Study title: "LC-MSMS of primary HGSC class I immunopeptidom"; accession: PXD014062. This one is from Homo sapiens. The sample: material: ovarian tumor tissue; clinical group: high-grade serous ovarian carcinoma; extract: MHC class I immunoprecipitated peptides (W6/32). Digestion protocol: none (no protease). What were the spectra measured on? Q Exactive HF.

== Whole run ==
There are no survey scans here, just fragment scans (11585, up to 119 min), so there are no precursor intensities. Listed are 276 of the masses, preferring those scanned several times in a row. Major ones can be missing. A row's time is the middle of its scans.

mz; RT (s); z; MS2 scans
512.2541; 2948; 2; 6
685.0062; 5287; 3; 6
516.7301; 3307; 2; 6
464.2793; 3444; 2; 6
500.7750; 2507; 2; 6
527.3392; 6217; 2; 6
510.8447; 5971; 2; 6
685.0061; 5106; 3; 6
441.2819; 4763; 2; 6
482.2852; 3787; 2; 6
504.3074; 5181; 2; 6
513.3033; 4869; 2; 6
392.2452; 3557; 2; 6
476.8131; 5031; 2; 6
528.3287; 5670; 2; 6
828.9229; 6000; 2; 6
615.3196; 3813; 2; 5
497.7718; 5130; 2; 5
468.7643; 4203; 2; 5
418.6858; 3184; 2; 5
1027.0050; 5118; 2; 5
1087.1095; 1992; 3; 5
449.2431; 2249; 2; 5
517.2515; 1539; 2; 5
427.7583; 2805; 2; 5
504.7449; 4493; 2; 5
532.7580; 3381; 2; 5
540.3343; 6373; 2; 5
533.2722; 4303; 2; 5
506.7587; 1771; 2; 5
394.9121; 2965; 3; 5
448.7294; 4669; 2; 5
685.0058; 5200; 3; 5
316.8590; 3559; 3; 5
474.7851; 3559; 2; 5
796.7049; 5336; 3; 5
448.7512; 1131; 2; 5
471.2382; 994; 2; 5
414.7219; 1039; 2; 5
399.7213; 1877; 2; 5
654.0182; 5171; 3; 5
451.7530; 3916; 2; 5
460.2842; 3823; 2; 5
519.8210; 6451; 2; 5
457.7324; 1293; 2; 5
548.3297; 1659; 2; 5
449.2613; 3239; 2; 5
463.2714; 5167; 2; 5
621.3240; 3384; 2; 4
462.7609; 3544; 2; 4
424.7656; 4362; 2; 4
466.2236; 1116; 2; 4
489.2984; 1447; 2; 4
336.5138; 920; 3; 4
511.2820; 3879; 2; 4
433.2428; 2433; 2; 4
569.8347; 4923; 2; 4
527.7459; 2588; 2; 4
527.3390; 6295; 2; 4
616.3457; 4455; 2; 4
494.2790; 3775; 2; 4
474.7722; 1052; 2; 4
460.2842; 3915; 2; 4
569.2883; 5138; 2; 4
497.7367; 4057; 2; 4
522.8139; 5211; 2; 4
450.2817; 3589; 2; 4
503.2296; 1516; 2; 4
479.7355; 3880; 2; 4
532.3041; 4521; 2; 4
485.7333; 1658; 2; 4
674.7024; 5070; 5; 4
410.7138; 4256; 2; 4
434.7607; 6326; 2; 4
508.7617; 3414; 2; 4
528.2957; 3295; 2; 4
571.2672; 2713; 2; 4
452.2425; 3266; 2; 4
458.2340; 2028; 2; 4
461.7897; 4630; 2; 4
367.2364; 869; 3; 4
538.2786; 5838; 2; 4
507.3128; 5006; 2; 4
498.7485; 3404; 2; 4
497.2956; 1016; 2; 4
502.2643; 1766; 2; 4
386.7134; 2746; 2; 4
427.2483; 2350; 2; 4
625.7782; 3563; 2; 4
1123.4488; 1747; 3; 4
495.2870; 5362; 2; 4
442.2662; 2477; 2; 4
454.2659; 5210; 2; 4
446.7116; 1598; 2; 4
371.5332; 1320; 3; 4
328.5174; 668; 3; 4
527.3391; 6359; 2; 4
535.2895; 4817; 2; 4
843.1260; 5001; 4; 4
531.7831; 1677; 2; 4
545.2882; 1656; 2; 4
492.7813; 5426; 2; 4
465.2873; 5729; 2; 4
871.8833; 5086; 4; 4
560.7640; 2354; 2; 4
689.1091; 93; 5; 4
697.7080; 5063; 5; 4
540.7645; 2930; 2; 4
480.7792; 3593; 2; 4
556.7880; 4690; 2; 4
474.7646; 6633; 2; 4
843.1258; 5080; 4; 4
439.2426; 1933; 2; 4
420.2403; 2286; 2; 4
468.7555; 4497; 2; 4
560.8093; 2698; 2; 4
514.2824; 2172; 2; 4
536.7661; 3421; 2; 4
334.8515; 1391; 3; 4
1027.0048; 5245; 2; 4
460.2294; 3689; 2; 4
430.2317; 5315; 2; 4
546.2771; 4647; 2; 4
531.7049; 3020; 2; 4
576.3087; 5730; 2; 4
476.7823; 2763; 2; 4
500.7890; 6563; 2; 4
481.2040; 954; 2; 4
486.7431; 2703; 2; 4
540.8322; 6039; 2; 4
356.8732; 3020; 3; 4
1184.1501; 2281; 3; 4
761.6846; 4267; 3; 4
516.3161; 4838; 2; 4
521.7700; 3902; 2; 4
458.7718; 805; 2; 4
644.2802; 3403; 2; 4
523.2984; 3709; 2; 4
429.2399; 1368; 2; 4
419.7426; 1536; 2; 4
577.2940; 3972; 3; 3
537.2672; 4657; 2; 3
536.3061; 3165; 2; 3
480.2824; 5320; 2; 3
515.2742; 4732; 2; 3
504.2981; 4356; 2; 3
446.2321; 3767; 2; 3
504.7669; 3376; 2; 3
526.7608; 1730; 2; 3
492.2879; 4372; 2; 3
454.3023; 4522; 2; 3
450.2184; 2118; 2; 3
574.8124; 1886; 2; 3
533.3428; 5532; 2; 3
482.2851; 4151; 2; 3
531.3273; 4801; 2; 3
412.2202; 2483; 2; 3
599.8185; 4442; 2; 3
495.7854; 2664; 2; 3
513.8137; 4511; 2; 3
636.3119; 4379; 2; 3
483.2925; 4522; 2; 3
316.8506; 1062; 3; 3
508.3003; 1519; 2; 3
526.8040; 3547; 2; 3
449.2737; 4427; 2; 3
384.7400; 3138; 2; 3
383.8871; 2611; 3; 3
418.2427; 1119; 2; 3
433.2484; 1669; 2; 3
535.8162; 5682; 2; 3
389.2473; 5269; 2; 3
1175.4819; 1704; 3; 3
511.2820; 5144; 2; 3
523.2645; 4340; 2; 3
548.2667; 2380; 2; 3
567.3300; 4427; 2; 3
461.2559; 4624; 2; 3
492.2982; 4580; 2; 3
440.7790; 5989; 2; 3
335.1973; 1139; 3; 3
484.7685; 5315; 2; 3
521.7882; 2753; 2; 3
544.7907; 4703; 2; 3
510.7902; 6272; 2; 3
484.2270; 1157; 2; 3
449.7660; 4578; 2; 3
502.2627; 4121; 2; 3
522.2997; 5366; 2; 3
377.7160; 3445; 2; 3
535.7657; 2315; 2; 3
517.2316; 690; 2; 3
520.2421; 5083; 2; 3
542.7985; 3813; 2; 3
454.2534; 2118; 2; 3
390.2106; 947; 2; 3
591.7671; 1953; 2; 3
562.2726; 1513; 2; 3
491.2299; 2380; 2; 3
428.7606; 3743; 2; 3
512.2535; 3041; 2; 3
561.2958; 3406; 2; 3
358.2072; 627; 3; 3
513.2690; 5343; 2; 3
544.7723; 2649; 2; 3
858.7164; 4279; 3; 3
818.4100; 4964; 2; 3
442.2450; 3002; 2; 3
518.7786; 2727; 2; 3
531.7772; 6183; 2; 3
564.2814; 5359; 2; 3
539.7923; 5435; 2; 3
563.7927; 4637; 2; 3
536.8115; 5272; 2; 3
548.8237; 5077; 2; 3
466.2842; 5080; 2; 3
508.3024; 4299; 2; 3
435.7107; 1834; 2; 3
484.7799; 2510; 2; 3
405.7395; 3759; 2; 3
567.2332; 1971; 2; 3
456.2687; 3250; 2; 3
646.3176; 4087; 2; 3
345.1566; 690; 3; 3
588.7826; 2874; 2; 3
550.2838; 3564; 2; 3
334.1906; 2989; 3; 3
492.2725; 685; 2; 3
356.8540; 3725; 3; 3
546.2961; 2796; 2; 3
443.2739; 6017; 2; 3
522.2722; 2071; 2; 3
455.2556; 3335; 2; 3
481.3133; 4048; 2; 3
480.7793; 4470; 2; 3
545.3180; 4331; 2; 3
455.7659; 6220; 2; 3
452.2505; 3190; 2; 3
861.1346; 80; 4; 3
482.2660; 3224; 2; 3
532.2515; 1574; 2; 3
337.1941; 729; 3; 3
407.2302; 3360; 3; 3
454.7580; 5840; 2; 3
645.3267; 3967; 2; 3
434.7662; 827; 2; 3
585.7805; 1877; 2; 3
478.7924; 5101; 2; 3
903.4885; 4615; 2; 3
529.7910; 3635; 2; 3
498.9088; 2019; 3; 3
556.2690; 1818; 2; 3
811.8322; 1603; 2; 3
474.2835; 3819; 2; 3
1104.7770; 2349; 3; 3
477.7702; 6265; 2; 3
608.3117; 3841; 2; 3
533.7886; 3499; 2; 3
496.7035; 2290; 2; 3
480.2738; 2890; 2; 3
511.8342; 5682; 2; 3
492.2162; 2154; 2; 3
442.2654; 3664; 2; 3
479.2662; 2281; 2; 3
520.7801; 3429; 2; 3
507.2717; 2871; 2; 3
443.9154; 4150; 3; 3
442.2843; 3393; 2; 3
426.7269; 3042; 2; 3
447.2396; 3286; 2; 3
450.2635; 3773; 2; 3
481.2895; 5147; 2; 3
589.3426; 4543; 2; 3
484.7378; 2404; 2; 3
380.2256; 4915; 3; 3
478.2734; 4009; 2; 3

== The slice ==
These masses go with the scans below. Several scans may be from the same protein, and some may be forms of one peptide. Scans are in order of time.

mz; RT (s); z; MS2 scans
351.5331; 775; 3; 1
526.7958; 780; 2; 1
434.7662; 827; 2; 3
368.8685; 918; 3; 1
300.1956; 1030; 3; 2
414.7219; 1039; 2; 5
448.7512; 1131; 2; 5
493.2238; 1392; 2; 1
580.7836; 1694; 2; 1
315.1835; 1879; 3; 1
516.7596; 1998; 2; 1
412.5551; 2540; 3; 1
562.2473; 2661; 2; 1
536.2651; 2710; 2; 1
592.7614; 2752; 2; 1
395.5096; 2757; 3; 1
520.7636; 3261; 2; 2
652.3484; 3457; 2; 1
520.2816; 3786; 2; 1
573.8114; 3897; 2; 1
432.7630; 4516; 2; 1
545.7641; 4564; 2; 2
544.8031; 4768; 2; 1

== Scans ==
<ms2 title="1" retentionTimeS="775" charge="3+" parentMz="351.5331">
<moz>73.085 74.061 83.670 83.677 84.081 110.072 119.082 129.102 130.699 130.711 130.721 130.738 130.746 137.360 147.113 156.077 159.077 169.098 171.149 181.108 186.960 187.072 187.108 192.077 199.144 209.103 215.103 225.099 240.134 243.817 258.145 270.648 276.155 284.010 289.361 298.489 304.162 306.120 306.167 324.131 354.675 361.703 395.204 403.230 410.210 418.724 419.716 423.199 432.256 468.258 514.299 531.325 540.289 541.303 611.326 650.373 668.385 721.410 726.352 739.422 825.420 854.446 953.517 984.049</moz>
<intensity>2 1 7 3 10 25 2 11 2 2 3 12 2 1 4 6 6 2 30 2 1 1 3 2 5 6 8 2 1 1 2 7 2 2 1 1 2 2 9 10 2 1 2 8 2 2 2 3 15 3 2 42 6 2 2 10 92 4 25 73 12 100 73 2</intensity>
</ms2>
Annotated peaks:
147.113 → y1
74.061 → y1(2+)
276.155 → y2
432.256 → y3
531.325 → y4
668.385 → y5
739.422 → y6
854.446 → y7
953.517 → y8
199.144 → b2
129.102 → y1-18
258.145 → y2-18
514.299 → y4-17
650.373 → y5-18
721.410 → y6-18
361.703 → y6-17(2+)
418.724 → y7-18(2+)
468.258 → y8-18(2+)
171.149 → a2
159.077 → internal-DA-28
181.108 → internal-AH-28
187.072 → internal-DA
187.108 → internal-VD-28
209.103 → internal-AH
215.103 → internal-VD
324.131 → internal-DAH
423.199 → internal-VDAH
84.081 → Imm-K-17
110.072 → Imm-H
Sequence: VVDAHVREK, confident
Protein: E3 ubiquitin-protein ligase TRIM23 (TRIM23, P36406)

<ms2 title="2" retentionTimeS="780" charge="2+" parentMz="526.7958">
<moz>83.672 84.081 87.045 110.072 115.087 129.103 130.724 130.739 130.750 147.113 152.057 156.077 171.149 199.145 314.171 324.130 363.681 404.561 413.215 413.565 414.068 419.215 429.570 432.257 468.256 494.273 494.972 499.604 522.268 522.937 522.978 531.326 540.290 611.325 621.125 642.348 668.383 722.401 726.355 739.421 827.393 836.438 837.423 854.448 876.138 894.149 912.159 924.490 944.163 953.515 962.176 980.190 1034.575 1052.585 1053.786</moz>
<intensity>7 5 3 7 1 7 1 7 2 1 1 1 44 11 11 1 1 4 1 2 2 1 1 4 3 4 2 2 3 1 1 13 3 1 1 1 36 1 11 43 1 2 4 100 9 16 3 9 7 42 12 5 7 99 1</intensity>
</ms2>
The same neutral mass as scan 1, at another charge and at about the same time. Recurring here: that scan's b2, y1, y3, y4, y5, y6, y7 and y8.
Annotated peaks:
147.113 → y1
432.257 → y3
531.326 → y4
668.383 → y5
739.421 → y6
854.448 → y7
953.515 → y8
199.145 → b2
314.171 → b3
522.268 → b5
129.103 → y1-18
722.401 → y6-17
836.438 → y7-18
837.423 → y7-17
419.215 → y7-17(2+)
468.256 → y8-18(2+)
171.149 → a2
494.273 → a5
1052.585 → precursor
324.130 → internal-DAH
84.081 → Imm-K-17
110.072 → Imm-H
Sequence: VVDAHVREK, confident
Protein: E3 ubiquitin-protein ligase TRIM23 (TRIM23, P36406)

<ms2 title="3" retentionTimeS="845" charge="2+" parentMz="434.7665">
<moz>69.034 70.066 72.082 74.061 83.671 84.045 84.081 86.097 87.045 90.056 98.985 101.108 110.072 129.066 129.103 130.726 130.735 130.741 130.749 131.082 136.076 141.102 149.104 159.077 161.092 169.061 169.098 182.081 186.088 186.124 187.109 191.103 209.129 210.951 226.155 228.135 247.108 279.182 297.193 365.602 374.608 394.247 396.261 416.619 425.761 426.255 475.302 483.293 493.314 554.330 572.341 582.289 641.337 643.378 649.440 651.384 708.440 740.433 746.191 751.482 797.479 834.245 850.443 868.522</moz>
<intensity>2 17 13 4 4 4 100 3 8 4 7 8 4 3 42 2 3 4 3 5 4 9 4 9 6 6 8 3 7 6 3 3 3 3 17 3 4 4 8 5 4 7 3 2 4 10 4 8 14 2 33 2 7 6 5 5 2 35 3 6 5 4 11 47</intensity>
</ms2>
Annotated peaks:
90.056 → y1
161.092 → y2
572.341 → y6
643.378 → y7
740.433 → y8
226.155 → b2
297.193 → b3
394.247 → b4
708.440 → b7
554.330 → y6-18
209.129 → b2-17
279.182 → b3-18
101.108 → a1
425.761 → precursor-18(2+)
426.255 → precursor-17(2+)
868.522 → precursor
396.261 → internal-APKV
483.293 → internal-PKVSA
493.314 → internal-PAPKV
70.066 → Imm-P
72.082 → Imm-V
84.081 → Imm-K-17
Sequence: KPAPKVSAA, probable
Protein: Heterochromatin protein 1-binding protein 3 (HP1BP3, Q5SSJ5)

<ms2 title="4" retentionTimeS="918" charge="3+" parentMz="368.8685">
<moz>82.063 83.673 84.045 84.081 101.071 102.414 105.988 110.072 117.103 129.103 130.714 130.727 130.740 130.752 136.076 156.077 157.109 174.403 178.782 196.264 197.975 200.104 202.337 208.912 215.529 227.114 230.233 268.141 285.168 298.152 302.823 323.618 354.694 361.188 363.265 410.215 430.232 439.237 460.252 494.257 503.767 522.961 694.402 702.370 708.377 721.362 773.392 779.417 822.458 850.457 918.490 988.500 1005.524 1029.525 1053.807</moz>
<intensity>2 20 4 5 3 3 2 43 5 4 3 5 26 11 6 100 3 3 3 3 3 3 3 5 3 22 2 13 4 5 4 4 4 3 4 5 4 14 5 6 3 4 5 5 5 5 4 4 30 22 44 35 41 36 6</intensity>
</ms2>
Annotated peaks:
156.077 → y1
227.114 → y2
298.152 → y3
721.362 → y8
361.188 → y8(2+)
439.237 → y9(2+)
1005.524 → y10
430.232 → y9-18(2+)
988.500 → y10-17
494.257 → y10-18(2+)
285.168 → internal-QR
84.045 → Imm-Q-17
101.071 → Imm-Q
110.072 → Imm-H
Sequence: VQRPPSAAAAH, probable
Protein: Cbp/p300-interacting transactivator 4 (CITED4, Q96RK1)

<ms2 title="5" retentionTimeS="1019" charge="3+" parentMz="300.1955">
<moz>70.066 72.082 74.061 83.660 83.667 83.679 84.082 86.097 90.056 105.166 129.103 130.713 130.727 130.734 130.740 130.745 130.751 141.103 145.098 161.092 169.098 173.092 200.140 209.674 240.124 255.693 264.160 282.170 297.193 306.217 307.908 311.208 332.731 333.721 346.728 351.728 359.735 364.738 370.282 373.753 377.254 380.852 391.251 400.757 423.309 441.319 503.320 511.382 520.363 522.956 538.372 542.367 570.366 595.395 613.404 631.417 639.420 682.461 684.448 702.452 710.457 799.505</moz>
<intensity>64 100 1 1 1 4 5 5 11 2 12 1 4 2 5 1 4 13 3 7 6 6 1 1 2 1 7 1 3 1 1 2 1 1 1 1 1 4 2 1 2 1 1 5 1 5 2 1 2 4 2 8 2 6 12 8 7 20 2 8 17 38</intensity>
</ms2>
Annotated peaks:
90.056 → y1
161.092 → y2
503.320 → y5
631.417 → y6
702.452 → y7
351.728 → y7(2+)
799.505 → y8
613.404 → y6-18
684.448 → y7-18
391.251 → y8-18(2+)
141.103 → internal-PA-28
145.098 → internal-TA-28
169.098 → internal-PA
173.092 → internal-TA
200.140 → internal-AK
297.193 → internal-PAK
370.282 → internal-KKI
441.319 → internal-AKKI
538.372 → internal-PAKKI
639.420 → internal-PAKKIT
70.066 → Imm-P
72.082 → Imm-V
74.061 → Imm-T
84.082 → Imm-K-17
86.097 → Imm-L/I
Sequence: VPAKKITAA, confident
Protein: Large ribosomal subunit protein eL14 (RPL14, P50914)

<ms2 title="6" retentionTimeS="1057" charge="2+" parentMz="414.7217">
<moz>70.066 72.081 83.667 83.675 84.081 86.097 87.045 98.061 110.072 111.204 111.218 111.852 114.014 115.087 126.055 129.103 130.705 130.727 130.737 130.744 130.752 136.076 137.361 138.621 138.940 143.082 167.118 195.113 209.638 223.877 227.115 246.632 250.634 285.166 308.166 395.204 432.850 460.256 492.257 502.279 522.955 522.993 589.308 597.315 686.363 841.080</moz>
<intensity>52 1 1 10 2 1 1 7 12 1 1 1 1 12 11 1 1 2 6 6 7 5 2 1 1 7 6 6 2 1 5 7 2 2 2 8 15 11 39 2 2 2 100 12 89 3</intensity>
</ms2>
Annotated peaks:
227.115 → y2
395.204 → y4
492.257 → y5
246.632 → y5(2+)
589.308 → y6
686.363 → y7
143.082 → b2
115.087 → a2
167.118 → internal-PP-28
195.113 → internal-PP
460.256 → internal-PPPPA
597.315 → internal-PPPPAH
70.066 → Imm-P
110.072 → Imm-H
Sequence: AAPPPPAHA, probable
Protein: Cbp/p300-interacting transactivator 4 (CITED4, Q96RK1)

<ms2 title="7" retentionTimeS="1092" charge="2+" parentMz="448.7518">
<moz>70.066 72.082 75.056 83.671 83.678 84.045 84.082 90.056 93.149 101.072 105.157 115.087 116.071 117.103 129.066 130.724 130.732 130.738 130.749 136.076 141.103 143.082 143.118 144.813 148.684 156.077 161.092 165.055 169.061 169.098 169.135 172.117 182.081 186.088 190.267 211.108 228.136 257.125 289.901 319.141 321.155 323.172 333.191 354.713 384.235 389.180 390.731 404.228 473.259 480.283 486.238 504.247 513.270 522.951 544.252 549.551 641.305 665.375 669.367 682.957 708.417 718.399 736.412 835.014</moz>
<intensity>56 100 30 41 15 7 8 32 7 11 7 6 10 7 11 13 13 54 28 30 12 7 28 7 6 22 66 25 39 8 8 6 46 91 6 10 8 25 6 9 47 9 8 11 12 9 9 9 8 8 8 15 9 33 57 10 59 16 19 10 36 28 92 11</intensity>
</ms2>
Annotated peaks:
90.056 → y1
161.092 → y2
513.270 → y6
669.367 → y7
228.136 → b2
384.235 → b3
665.375 → b6
333.191 → b6(2+)
736.412 → b7
404.228 → b8(2+)
143.082 → y2-18
211.108 → b2-17
718.399 → b7-18
708.417 → a7
70.066 → Imm-P
72.082 → Imm-V
84.045 → Imm-Q-17
101.072 → Imm-Q
Sequence: VQRPPSAAA, confident
Protein: Cbp/p300-interacting transactivator 4 (CITED4, Q96RK1)

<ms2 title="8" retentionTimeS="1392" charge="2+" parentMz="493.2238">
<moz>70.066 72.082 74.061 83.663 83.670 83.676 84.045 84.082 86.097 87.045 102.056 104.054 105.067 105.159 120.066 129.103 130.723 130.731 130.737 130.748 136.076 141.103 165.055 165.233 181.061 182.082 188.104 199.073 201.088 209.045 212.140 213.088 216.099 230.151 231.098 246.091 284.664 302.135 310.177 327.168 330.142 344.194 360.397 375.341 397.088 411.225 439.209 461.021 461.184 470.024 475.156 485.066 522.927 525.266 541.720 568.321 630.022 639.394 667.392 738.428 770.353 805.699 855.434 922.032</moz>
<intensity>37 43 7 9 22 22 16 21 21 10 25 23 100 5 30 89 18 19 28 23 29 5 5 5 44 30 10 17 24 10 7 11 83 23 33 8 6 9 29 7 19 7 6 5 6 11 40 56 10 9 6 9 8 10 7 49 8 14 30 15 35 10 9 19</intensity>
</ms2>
Annotated peaks:
182.082 → y1
310.177 → y2
411.225 → y3
525.266 → y4
770.353 → y6
216.099 → b2
330.142 → b3
461.184 → b4
199.073 → b2-17
188.104 → a2
344.194 → internal-NTK
74.061 → Imm-T
84.045 → Imm-Q-17
84.082 → Imm-K-17
104.054 → Imm-M
136.076 → Imm-Y
Sequence: SQNMNTKY, confident
Protein: Exportin-1 (XPO1, O14980)

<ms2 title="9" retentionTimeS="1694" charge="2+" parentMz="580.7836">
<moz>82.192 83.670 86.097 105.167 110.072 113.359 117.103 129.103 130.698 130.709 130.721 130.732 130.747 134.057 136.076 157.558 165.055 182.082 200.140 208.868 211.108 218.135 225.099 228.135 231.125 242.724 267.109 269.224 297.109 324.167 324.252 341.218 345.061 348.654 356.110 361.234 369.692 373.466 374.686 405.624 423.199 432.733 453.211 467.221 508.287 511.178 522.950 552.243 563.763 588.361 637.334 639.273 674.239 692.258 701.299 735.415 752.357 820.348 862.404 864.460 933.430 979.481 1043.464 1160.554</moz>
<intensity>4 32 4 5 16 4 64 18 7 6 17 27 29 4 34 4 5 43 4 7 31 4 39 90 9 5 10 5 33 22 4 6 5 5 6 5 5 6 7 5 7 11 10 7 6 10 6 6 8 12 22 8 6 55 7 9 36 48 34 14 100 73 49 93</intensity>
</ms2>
Annotated peaks:
182.082 → y1
297.109 → y2
692.258 → y5
820.348 → y6
933.430 → y7
467.221 → y7(2+)
228.135 → b2
341.218 → b3
735.415 → b6
864.460 → b7
432.733 → b7(2+)
979.481 → b8
674.239 → y5-18
211.108 → b2-17
588.361 → b5-18
200.140 → a2
1160.554 → precursor
267.109 → internal-HE
508.287 → internal-IKHE
511.178 → internal-HEED
86.097 → Imm-L/I
110.072 → Imm-H
136.076 → Imm-Y
Sequence: VQIKHEEDY, confident
Protein: Dynein regulatory complex protein 11 (IQCA1, Q86XH1)

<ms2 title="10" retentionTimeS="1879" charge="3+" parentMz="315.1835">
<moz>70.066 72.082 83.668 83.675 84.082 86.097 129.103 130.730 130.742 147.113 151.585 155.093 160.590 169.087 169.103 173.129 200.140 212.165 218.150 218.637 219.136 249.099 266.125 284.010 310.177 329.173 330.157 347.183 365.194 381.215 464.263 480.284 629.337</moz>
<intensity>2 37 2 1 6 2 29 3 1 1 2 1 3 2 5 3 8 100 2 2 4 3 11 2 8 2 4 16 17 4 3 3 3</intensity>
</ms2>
Annotated peaks:
310.177 → y2
381.215 → y3
480.284 → y4
266.125 → b2
365.194 → b3
464.263 → b4
249.099 → b2-17
347.183 → b3-18
72.082 → Imm-V
84.082 → Imm-K-17
Sequence: HQVVVAKY, confident
Protein: WD repeat-containing protein 1 (WDR1, O75083)

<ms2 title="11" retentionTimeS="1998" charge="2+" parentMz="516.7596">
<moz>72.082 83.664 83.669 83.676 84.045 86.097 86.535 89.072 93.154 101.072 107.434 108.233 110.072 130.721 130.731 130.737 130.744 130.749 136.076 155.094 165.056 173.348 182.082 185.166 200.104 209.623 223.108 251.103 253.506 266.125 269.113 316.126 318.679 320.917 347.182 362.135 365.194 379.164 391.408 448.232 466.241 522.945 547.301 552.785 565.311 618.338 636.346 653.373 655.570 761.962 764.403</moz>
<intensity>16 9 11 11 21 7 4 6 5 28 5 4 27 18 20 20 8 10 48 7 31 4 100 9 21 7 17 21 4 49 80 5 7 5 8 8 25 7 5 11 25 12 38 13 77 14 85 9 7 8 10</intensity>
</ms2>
Annotated peaks:
182.082 → y1
269.113 → y2
266.125 → b2
365.194 → b3
466.241 → b4
565.311 → b5
636.346 → b6
318.679 → b6(2+)
764.403 → b7
251.103 → y2-18
379.164 → y3-18
347.182 → b3-18
448.232 → b4-18
547.301 → b5-18
618.338 → b6-18
200.104 → internal-AQ
72.082 → Imm-V
84.045 → Imm-Q-17
101.072 → Imm-Q
110.072 → Imm-H
136.076 → Imm-Y
Sequence: HQVTVAQSY, confident
Protein: Signal transducing adapter molecule 2 (STAM2, O75886)

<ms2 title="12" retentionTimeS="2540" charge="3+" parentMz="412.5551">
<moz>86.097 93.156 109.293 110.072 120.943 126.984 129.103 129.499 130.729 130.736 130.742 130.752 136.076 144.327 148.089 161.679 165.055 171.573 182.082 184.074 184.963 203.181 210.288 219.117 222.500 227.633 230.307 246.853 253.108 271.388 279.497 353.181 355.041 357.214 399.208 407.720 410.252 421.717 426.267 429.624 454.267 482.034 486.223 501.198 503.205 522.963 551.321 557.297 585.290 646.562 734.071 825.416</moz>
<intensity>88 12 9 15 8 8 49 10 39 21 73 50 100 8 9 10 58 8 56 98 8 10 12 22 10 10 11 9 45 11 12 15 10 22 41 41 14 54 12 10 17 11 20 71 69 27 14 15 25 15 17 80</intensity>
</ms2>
Annotated peaks:
182.082 → y1
357.214 → b3
454.267 → b4
421.717 → b7(2+)
486.223 → internal-PHNH
585.290 → internal-PHNHV
86.097 → Imm-L/I
110.072 → Imm-H
136.076 → Imm-Y
Sequence: KLDPHNHVLY, confident
Protein: Stress-induced-phosphoprotein 1 (STIP1, P31948)

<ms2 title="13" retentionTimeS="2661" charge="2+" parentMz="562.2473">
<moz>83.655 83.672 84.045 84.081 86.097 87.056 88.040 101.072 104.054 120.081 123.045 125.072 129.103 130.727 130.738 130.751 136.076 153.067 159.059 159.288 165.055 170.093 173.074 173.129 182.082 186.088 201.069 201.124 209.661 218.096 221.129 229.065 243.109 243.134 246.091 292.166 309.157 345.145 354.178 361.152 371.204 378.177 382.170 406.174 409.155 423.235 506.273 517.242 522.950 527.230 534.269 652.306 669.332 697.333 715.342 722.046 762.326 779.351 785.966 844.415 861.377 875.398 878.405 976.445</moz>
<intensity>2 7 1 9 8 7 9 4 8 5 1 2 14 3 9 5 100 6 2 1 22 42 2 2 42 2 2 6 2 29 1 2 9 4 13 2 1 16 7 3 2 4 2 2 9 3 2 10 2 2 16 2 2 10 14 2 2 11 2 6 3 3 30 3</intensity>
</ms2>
Annotated peaks:
182.082 → y1
345.145 → y2
715.342 → y6
878.405 → y7
246.091 → b2
409.155 → b3
779.351 → b7
861.377 → y7-17
229.065 → b2-17
762.326 → b7-17
87.056 → a1
218.096 → a2
186.088 → internal-GQ
243.109 → internal-GGQ
292.166 → internal-YK
371.204 → internal-KGGQ
406.174 → internal-GGQY
84.045 → Imm-Q-17
84.081 → Imm-K-17
101.072 → Imm-Q
104.054 → Imm-M
136.076 → Imm-Y
Sequence: NMYKGGQYY, confident
Protein: G-patch domain and KOW motifs-containing protein (GPKOW, Q92917)

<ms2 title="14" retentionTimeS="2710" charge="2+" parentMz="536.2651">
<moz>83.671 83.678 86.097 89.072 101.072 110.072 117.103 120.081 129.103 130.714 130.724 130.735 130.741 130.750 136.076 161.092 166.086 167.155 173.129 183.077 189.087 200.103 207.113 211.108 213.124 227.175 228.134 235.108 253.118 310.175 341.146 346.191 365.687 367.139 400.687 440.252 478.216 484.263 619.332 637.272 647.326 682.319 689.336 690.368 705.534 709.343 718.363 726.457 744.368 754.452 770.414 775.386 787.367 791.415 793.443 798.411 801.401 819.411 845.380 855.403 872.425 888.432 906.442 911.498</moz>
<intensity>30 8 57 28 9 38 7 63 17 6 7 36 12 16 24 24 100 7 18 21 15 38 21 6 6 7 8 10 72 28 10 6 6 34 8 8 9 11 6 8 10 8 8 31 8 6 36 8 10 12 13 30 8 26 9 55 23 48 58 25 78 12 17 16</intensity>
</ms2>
Annotated peaks:
166.086 → y1
253.118 → y2
744.368 → y6
872.425 → y7
200.103 → b2
484.263 → b4
647.326 → b5
718.363 → b6
819.411 → b7
906.442 → b8
235.108 → y2-18
855.403 → y7-17
183.077 → b2-17
801.401 → b7-18
888.432 → b8-18
619.332 → a5
690.368 → a6
791.415 → a7
161.092 → internal-TS-28
189.087 → internal-TS
101.072 → Imm-Q
120.081 → Imm-F
136.076 → Imm-Y
Sequence: AQQRYATSF, confident
Protein: La-related protein 4B (LARP4B, Q92615)

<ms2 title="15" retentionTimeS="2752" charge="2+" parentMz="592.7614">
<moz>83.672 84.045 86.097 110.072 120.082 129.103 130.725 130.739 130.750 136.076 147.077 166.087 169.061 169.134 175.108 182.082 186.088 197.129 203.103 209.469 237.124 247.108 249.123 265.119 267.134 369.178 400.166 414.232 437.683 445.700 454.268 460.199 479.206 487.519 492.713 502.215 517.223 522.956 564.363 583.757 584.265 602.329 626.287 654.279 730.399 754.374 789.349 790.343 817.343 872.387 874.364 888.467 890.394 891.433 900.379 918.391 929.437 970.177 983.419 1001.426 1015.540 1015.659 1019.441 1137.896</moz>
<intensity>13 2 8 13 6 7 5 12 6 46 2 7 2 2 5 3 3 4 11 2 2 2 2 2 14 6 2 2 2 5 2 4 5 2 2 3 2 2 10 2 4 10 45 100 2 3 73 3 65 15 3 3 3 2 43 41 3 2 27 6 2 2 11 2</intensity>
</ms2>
Annotated peaks:
166.087 → y1
267.134 → y2
460.199 → b4
517.223 → b5
654.279 → b6
817.343 → b7
918.391 → b8
1019.441 → b9
249.123 → y2-18
400.166 → b7-18(2+)
900.379 → b8-18
1001.426 → b9-18
626.287 → a6
789.349 → a7
890.394 → a8
583.757 → precursor-18(2+)
175.108 → internal-TT-28
203.103 → internal-TT
237.124 → internal-YT-28
247.108 → internal-YT-18
265.119 → internal-YT
110.072 → Imm-H
120.082 → Imm-F
136.076 → Imm-Y
Sequence: GMRDGHYTTF, confident
Protein: Ubiquitin carboxyl-terminal hydrolase 11 (USP11, P51784)

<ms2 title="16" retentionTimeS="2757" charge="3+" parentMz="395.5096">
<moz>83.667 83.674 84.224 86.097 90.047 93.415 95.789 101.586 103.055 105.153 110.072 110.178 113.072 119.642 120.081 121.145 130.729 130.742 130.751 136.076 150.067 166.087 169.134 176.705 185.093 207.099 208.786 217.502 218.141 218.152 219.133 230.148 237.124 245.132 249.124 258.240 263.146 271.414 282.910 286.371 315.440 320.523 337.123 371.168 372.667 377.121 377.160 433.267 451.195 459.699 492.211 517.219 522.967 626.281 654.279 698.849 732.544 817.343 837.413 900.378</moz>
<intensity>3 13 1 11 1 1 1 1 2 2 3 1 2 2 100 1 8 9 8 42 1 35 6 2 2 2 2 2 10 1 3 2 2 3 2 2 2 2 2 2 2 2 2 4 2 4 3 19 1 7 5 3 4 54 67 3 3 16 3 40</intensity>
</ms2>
Same neutral mass as scan 15, at another charge and at about the same time. Recurring here: scan 15's b5, b6, b7 and y1.
Annotated peaks:
166.087 → y1
517.219 → b5
654.279 → b6
817.343 → b7
459.699 → b8(2+)
249.124 → y2-18
900.378 → b8-18
626.281 → a6
110.072 → Imm-H
120.081 → Imm-F
136.076 → Imm-Y
Sequence: GMRDGHYTTF, confident
Protein: Ubiquitin carboxyl-terminal hydrolase 11 (USP11, P51784)

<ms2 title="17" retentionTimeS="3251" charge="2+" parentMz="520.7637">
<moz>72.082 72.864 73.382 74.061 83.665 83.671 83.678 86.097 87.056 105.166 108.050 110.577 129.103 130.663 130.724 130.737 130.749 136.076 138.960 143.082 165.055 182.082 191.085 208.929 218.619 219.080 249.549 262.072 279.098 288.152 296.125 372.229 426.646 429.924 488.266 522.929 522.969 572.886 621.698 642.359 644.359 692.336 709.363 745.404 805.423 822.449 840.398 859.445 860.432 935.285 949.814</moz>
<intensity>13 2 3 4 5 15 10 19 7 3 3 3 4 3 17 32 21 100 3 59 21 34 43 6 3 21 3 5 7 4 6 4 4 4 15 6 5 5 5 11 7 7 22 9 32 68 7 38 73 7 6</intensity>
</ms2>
Annotated peaks:
182.082 → y1
296.125 → y2
709.363 → y6
822.449 → y7
219.080 → b2
488.266 → b4
644.359 → b6
745.404 → b7
859.445 → b8
279.098 → y2-17
692.336 → y6-17
805.423 → y7-17
191.085 → a2
72.082 → Imm-V
74.061 → Imm-T
86.097 → Imm-L/I
87.056 → Imm-N
136.076 → Imm-Y
Sequence: SMIRVGTNY, confident
Protein: REST corepressor 2 (RCOR2, Q8IZ40)

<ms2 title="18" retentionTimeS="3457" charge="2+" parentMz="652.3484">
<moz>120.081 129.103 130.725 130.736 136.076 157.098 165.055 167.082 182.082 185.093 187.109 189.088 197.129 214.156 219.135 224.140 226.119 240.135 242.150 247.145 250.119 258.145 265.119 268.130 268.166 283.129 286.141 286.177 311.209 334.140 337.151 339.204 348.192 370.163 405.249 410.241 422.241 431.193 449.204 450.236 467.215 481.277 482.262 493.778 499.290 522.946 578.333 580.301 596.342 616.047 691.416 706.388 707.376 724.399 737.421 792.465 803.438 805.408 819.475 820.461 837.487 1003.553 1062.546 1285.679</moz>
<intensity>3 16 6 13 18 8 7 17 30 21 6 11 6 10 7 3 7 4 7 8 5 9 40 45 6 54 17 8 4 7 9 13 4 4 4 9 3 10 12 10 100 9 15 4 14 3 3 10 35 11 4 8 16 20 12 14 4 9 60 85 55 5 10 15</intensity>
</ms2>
Annotated peaks:
182.082 → y1
283.129 → y2
370.163 → y3
467.215 → y4
580.301 → y5
805.408 → y8
1062.546 → y10
242.150 → b2
499.290 → b4
596.342 → b5
724.399 → b7
837.487 → b8
265.119 → y2-18
449.204 → y4-18
224.140 → b2-18
481.277 → b4-18
482.262 → b4-17
578.333 → b5-18
706.388 → b7-18
707.376 → b7-17
819.475 → b8-18
820.461 → b8-17
410.241 → b8-18(2+)
1003.553 → b10-18
214.156 → a2
157.098 → internal-PS-28
167.082 → internal-PS-18
185.093 → internal-PS
189.088 → internal-ST
226.119 → internal-PGA
240.135 → internal-KE-18
258.145 → internal-KE
268.130 → internal-PST-18
286.141 → internal-PST
339.204 → internal-PGAL
136.076 → Imm-Y
Sequence: QLKEPGALPSTY, confident
Protein: Telomerase protein component 1 (TEP1, Q99973)

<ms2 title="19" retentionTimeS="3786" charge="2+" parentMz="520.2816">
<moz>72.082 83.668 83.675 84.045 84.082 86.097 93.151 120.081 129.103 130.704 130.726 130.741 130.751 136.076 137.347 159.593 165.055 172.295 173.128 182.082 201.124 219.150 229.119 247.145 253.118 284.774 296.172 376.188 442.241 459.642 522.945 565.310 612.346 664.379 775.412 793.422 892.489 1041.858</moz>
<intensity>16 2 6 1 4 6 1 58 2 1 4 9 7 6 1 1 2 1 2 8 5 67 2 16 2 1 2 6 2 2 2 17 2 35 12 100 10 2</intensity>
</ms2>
Annotated peaks:
182.082 → y1
253.118 → y2
565.310 → y5
664.379 → y6
793.422 → y7
892.489 → y8
247.145 → b2
376.188 → b3
775.412 → y7-18
219.150 → a2
201.124 → internal-VE-28
229.119 → internal-VE
442.241 → internal-EVGR
72.082 → Imm-V
84.045 → Imm-E-18
120.081 → Imm-F
136.076 → Imm-Y
Sequence: FVEVGRVAY, confident
Protein: Large ribosomal subunit protein eL14 (RPL14, P50914)

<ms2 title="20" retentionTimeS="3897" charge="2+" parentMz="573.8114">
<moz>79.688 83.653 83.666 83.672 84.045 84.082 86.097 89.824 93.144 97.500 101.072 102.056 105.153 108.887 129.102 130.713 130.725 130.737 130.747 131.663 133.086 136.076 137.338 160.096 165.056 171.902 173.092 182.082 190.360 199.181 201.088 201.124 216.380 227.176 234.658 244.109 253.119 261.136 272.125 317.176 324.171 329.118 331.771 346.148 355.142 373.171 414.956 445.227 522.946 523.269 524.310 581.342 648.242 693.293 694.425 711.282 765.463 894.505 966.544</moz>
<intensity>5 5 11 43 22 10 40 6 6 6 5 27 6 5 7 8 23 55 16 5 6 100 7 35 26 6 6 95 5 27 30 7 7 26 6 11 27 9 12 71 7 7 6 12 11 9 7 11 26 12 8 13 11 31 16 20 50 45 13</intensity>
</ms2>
Annotated peaks:
182.082 → y1
253.119 → y2
581.342 → b5
694.425 → b6
765.463 → b7
894.505 → b8
272.125 → internal-AEA
524.310 → internal-PLLAE
84.045 → Imm-E-18
84.082 → Imm-K-17
86.097 → Imm-L/I
101.072 → Imm-Q
102.056 → Imm-E
136.076 → Imm-Y
Sequence: KQNPLLAEAY, confident
Protein: UDP-N-acetylglucosamine--peptide N-acetylglucosaminyltransferase 110 kDa subunit (OGT, O15294)

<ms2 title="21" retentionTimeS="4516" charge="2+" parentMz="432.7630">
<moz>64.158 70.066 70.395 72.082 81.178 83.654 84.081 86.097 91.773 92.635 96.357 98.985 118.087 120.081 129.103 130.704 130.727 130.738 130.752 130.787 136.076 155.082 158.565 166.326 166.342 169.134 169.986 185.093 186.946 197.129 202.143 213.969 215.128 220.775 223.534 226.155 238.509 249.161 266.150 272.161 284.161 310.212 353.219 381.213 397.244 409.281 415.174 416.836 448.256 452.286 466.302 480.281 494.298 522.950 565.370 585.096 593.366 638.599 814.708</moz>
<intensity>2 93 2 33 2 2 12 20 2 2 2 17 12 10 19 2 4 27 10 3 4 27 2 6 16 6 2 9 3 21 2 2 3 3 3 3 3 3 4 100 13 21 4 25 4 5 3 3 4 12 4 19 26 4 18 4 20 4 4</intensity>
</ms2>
Annotated peaks:
118.087 → y1
272.161 → y3
197.129 → b2
284.161 → b3
381.213 → b4
480.281 → b5
593.366 → b6
266.150 → b3-18
169.134 → a2
353.219 → a4
452.286 → a5
565.370 → a6
155.082 → internal-PG
185.093 → internal-PS
310.212 → internal-PVL
397.244 → internal-SPVL
494.298 → internal-PSPVL
70.066 → Imm-P
72.082 → Imm-V
86.097 → Imm-L/I
Sequence: VPSPVLPGV, confident
Protein: Hairy/enhancer-of-split related with YRPW motif-like protein (HEYL, Q9NQ87)

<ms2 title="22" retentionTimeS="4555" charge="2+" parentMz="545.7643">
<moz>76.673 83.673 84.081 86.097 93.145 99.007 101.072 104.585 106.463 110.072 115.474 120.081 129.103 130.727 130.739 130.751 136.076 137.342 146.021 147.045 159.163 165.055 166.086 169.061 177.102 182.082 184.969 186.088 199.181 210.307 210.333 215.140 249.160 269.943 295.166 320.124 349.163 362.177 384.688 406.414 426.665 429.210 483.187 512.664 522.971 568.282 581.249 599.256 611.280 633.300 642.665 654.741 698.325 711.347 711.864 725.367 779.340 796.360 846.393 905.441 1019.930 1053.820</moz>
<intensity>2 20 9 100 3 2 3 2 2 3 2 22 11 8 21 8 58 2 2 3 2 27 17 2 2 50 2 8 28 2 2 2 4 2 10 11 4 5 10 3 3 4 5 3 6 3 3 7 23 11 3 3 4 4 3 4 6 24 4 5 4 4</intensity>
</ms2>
Annotated peaks:
182.082 → y1
295.166 → y2
905.441 → y7
186.088 → b2
429.210 → b4
633.300 → b6
796.360 → b7
169.061 → b2-17
779.340 → b7-17
320.124 → internal-DGF
483.187 → internal-DGFY
84.081 → Imm-K-17
86.097 → Imm-L/I
101.072 → Imm-Q
120.081 → Imm-F
136.076 → Imm-Y
Sequence: GQKDGFYLY, confident
Protein: E3 ubiquitin-protein ligase CBL-C (CBLC, Q9ULV8)

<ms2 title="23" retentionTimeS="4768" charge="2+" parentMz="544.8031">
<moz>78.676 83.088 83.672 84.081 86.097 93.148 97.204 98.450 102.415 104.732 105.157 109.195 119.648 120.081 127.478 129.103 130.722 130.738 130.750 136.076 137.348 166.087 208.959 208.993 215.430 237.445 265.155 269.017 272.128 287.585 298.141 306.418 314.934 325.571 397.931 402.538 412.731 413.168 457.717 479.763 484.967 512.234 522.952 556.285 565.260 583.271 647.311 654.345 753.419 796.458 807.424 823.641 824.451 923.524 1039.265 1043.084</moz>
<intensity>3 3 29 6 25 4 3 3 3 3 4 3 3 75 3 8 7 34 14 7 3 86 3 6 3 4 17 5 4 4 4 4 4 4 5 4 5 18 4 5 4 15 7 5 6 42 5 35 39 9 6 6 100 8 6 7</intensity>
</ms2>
Annotated peaks:
166.087 → y1
265.155 → y2
654.345 → b6
753.419 → b7
824.451 → b8
412.731 → b8(2+)
923.524 → b9
807.424 → b8-17
796.458 → a8
298.141 → internal-PEA
413.168 → internal-PEAD
512.234 → internal-PEADV
583.271 → internal-PEADVA
84.081 → Imm-K-17
86.097 → Imm-L/I
120.081 → Imm-F
Sequence: KLPEADVAVF, probable
Protein: Telomerase protein component 1 (TEP1, Q99973)

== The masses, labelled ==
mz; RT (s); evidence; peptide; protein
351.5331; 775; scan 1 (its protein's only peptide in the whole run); VVDAHVREK; TRIM23 (rests on one peptide)
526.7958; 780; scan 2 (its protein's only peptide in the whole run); VVDAHVREK; TRIM23 (rests on one peptide)
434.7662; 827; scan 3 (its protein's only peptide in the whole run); KPAPKVSAA; HP1BP3 (rests on one peptide)
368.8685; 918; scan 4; VQRPPSAAAAH; CITED4
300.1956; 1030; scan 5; VPAKKITAA; RPL14
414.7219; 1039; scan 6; AAPPPPAHA; CITED4
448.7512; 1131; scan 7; VQRPPSAAA; CITED4
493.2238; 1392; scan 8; SQNMNTKY; XPO1
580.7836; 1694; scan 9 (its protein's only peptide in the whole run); VQIKHEEDY; IQCA1 (rests on one peptide)
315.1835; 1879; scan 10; HQVVVAKY; WDR1
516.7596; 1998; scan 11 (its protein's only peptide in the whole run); HQVTVAQSY; STAM2 (rests on one peptide)
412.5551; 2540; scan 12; KLDPHNHVLY; STIP1
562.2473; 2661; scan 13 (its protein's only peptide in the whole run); NMYKGGQYY; GPKOW (rests on one peptide)
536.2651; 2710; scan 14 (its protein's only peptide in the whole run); AQQRYATSF; LARP4B (rests on one peptide)
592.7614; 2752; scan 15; GMRDGHYTTF; USP11
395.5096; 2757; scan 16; GMRDGHYTTF; USP11
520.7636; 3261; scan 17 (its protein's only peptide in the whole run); SMIRVGTNY; RCOR2 (rests on one peptide)
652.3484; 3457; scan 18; QLKEPGALPSTY; TEP1
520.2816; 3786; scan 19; FVEVGRVAY; RPL14
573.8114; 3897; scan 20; KQNPLLAEAY; OGT
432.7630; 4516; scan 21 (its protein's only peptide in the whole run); VPSPVLPGV; HEYL (rests on one peptide)
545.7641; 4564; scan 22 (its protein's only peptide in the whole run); GQKDGFYLY; CBLC (rests on one peptide)
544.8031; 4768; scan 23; KLPEADVAVF; TEP1

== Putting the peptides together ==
- Scans 4, 6 and 7: 3 peptides of Cbp/p300-interacting transactivator 4 (CITED4, Q96RK1). These scans cover residues 14-24 and 120-128 of its 184 residues.
- Scans 5 and 19: 2 peptides of Large ribosomal subunit protein eL14 (RPL14, P50914). These scans cover residues 6-14 and 161-169 of its 215 residues.
- Scans 18 and 23: 2 peptides of Telomerase protein component 1 (TEP1, Q99973). These scans cover residues 1225-1236 and 1597-1606 of its 2627 residues.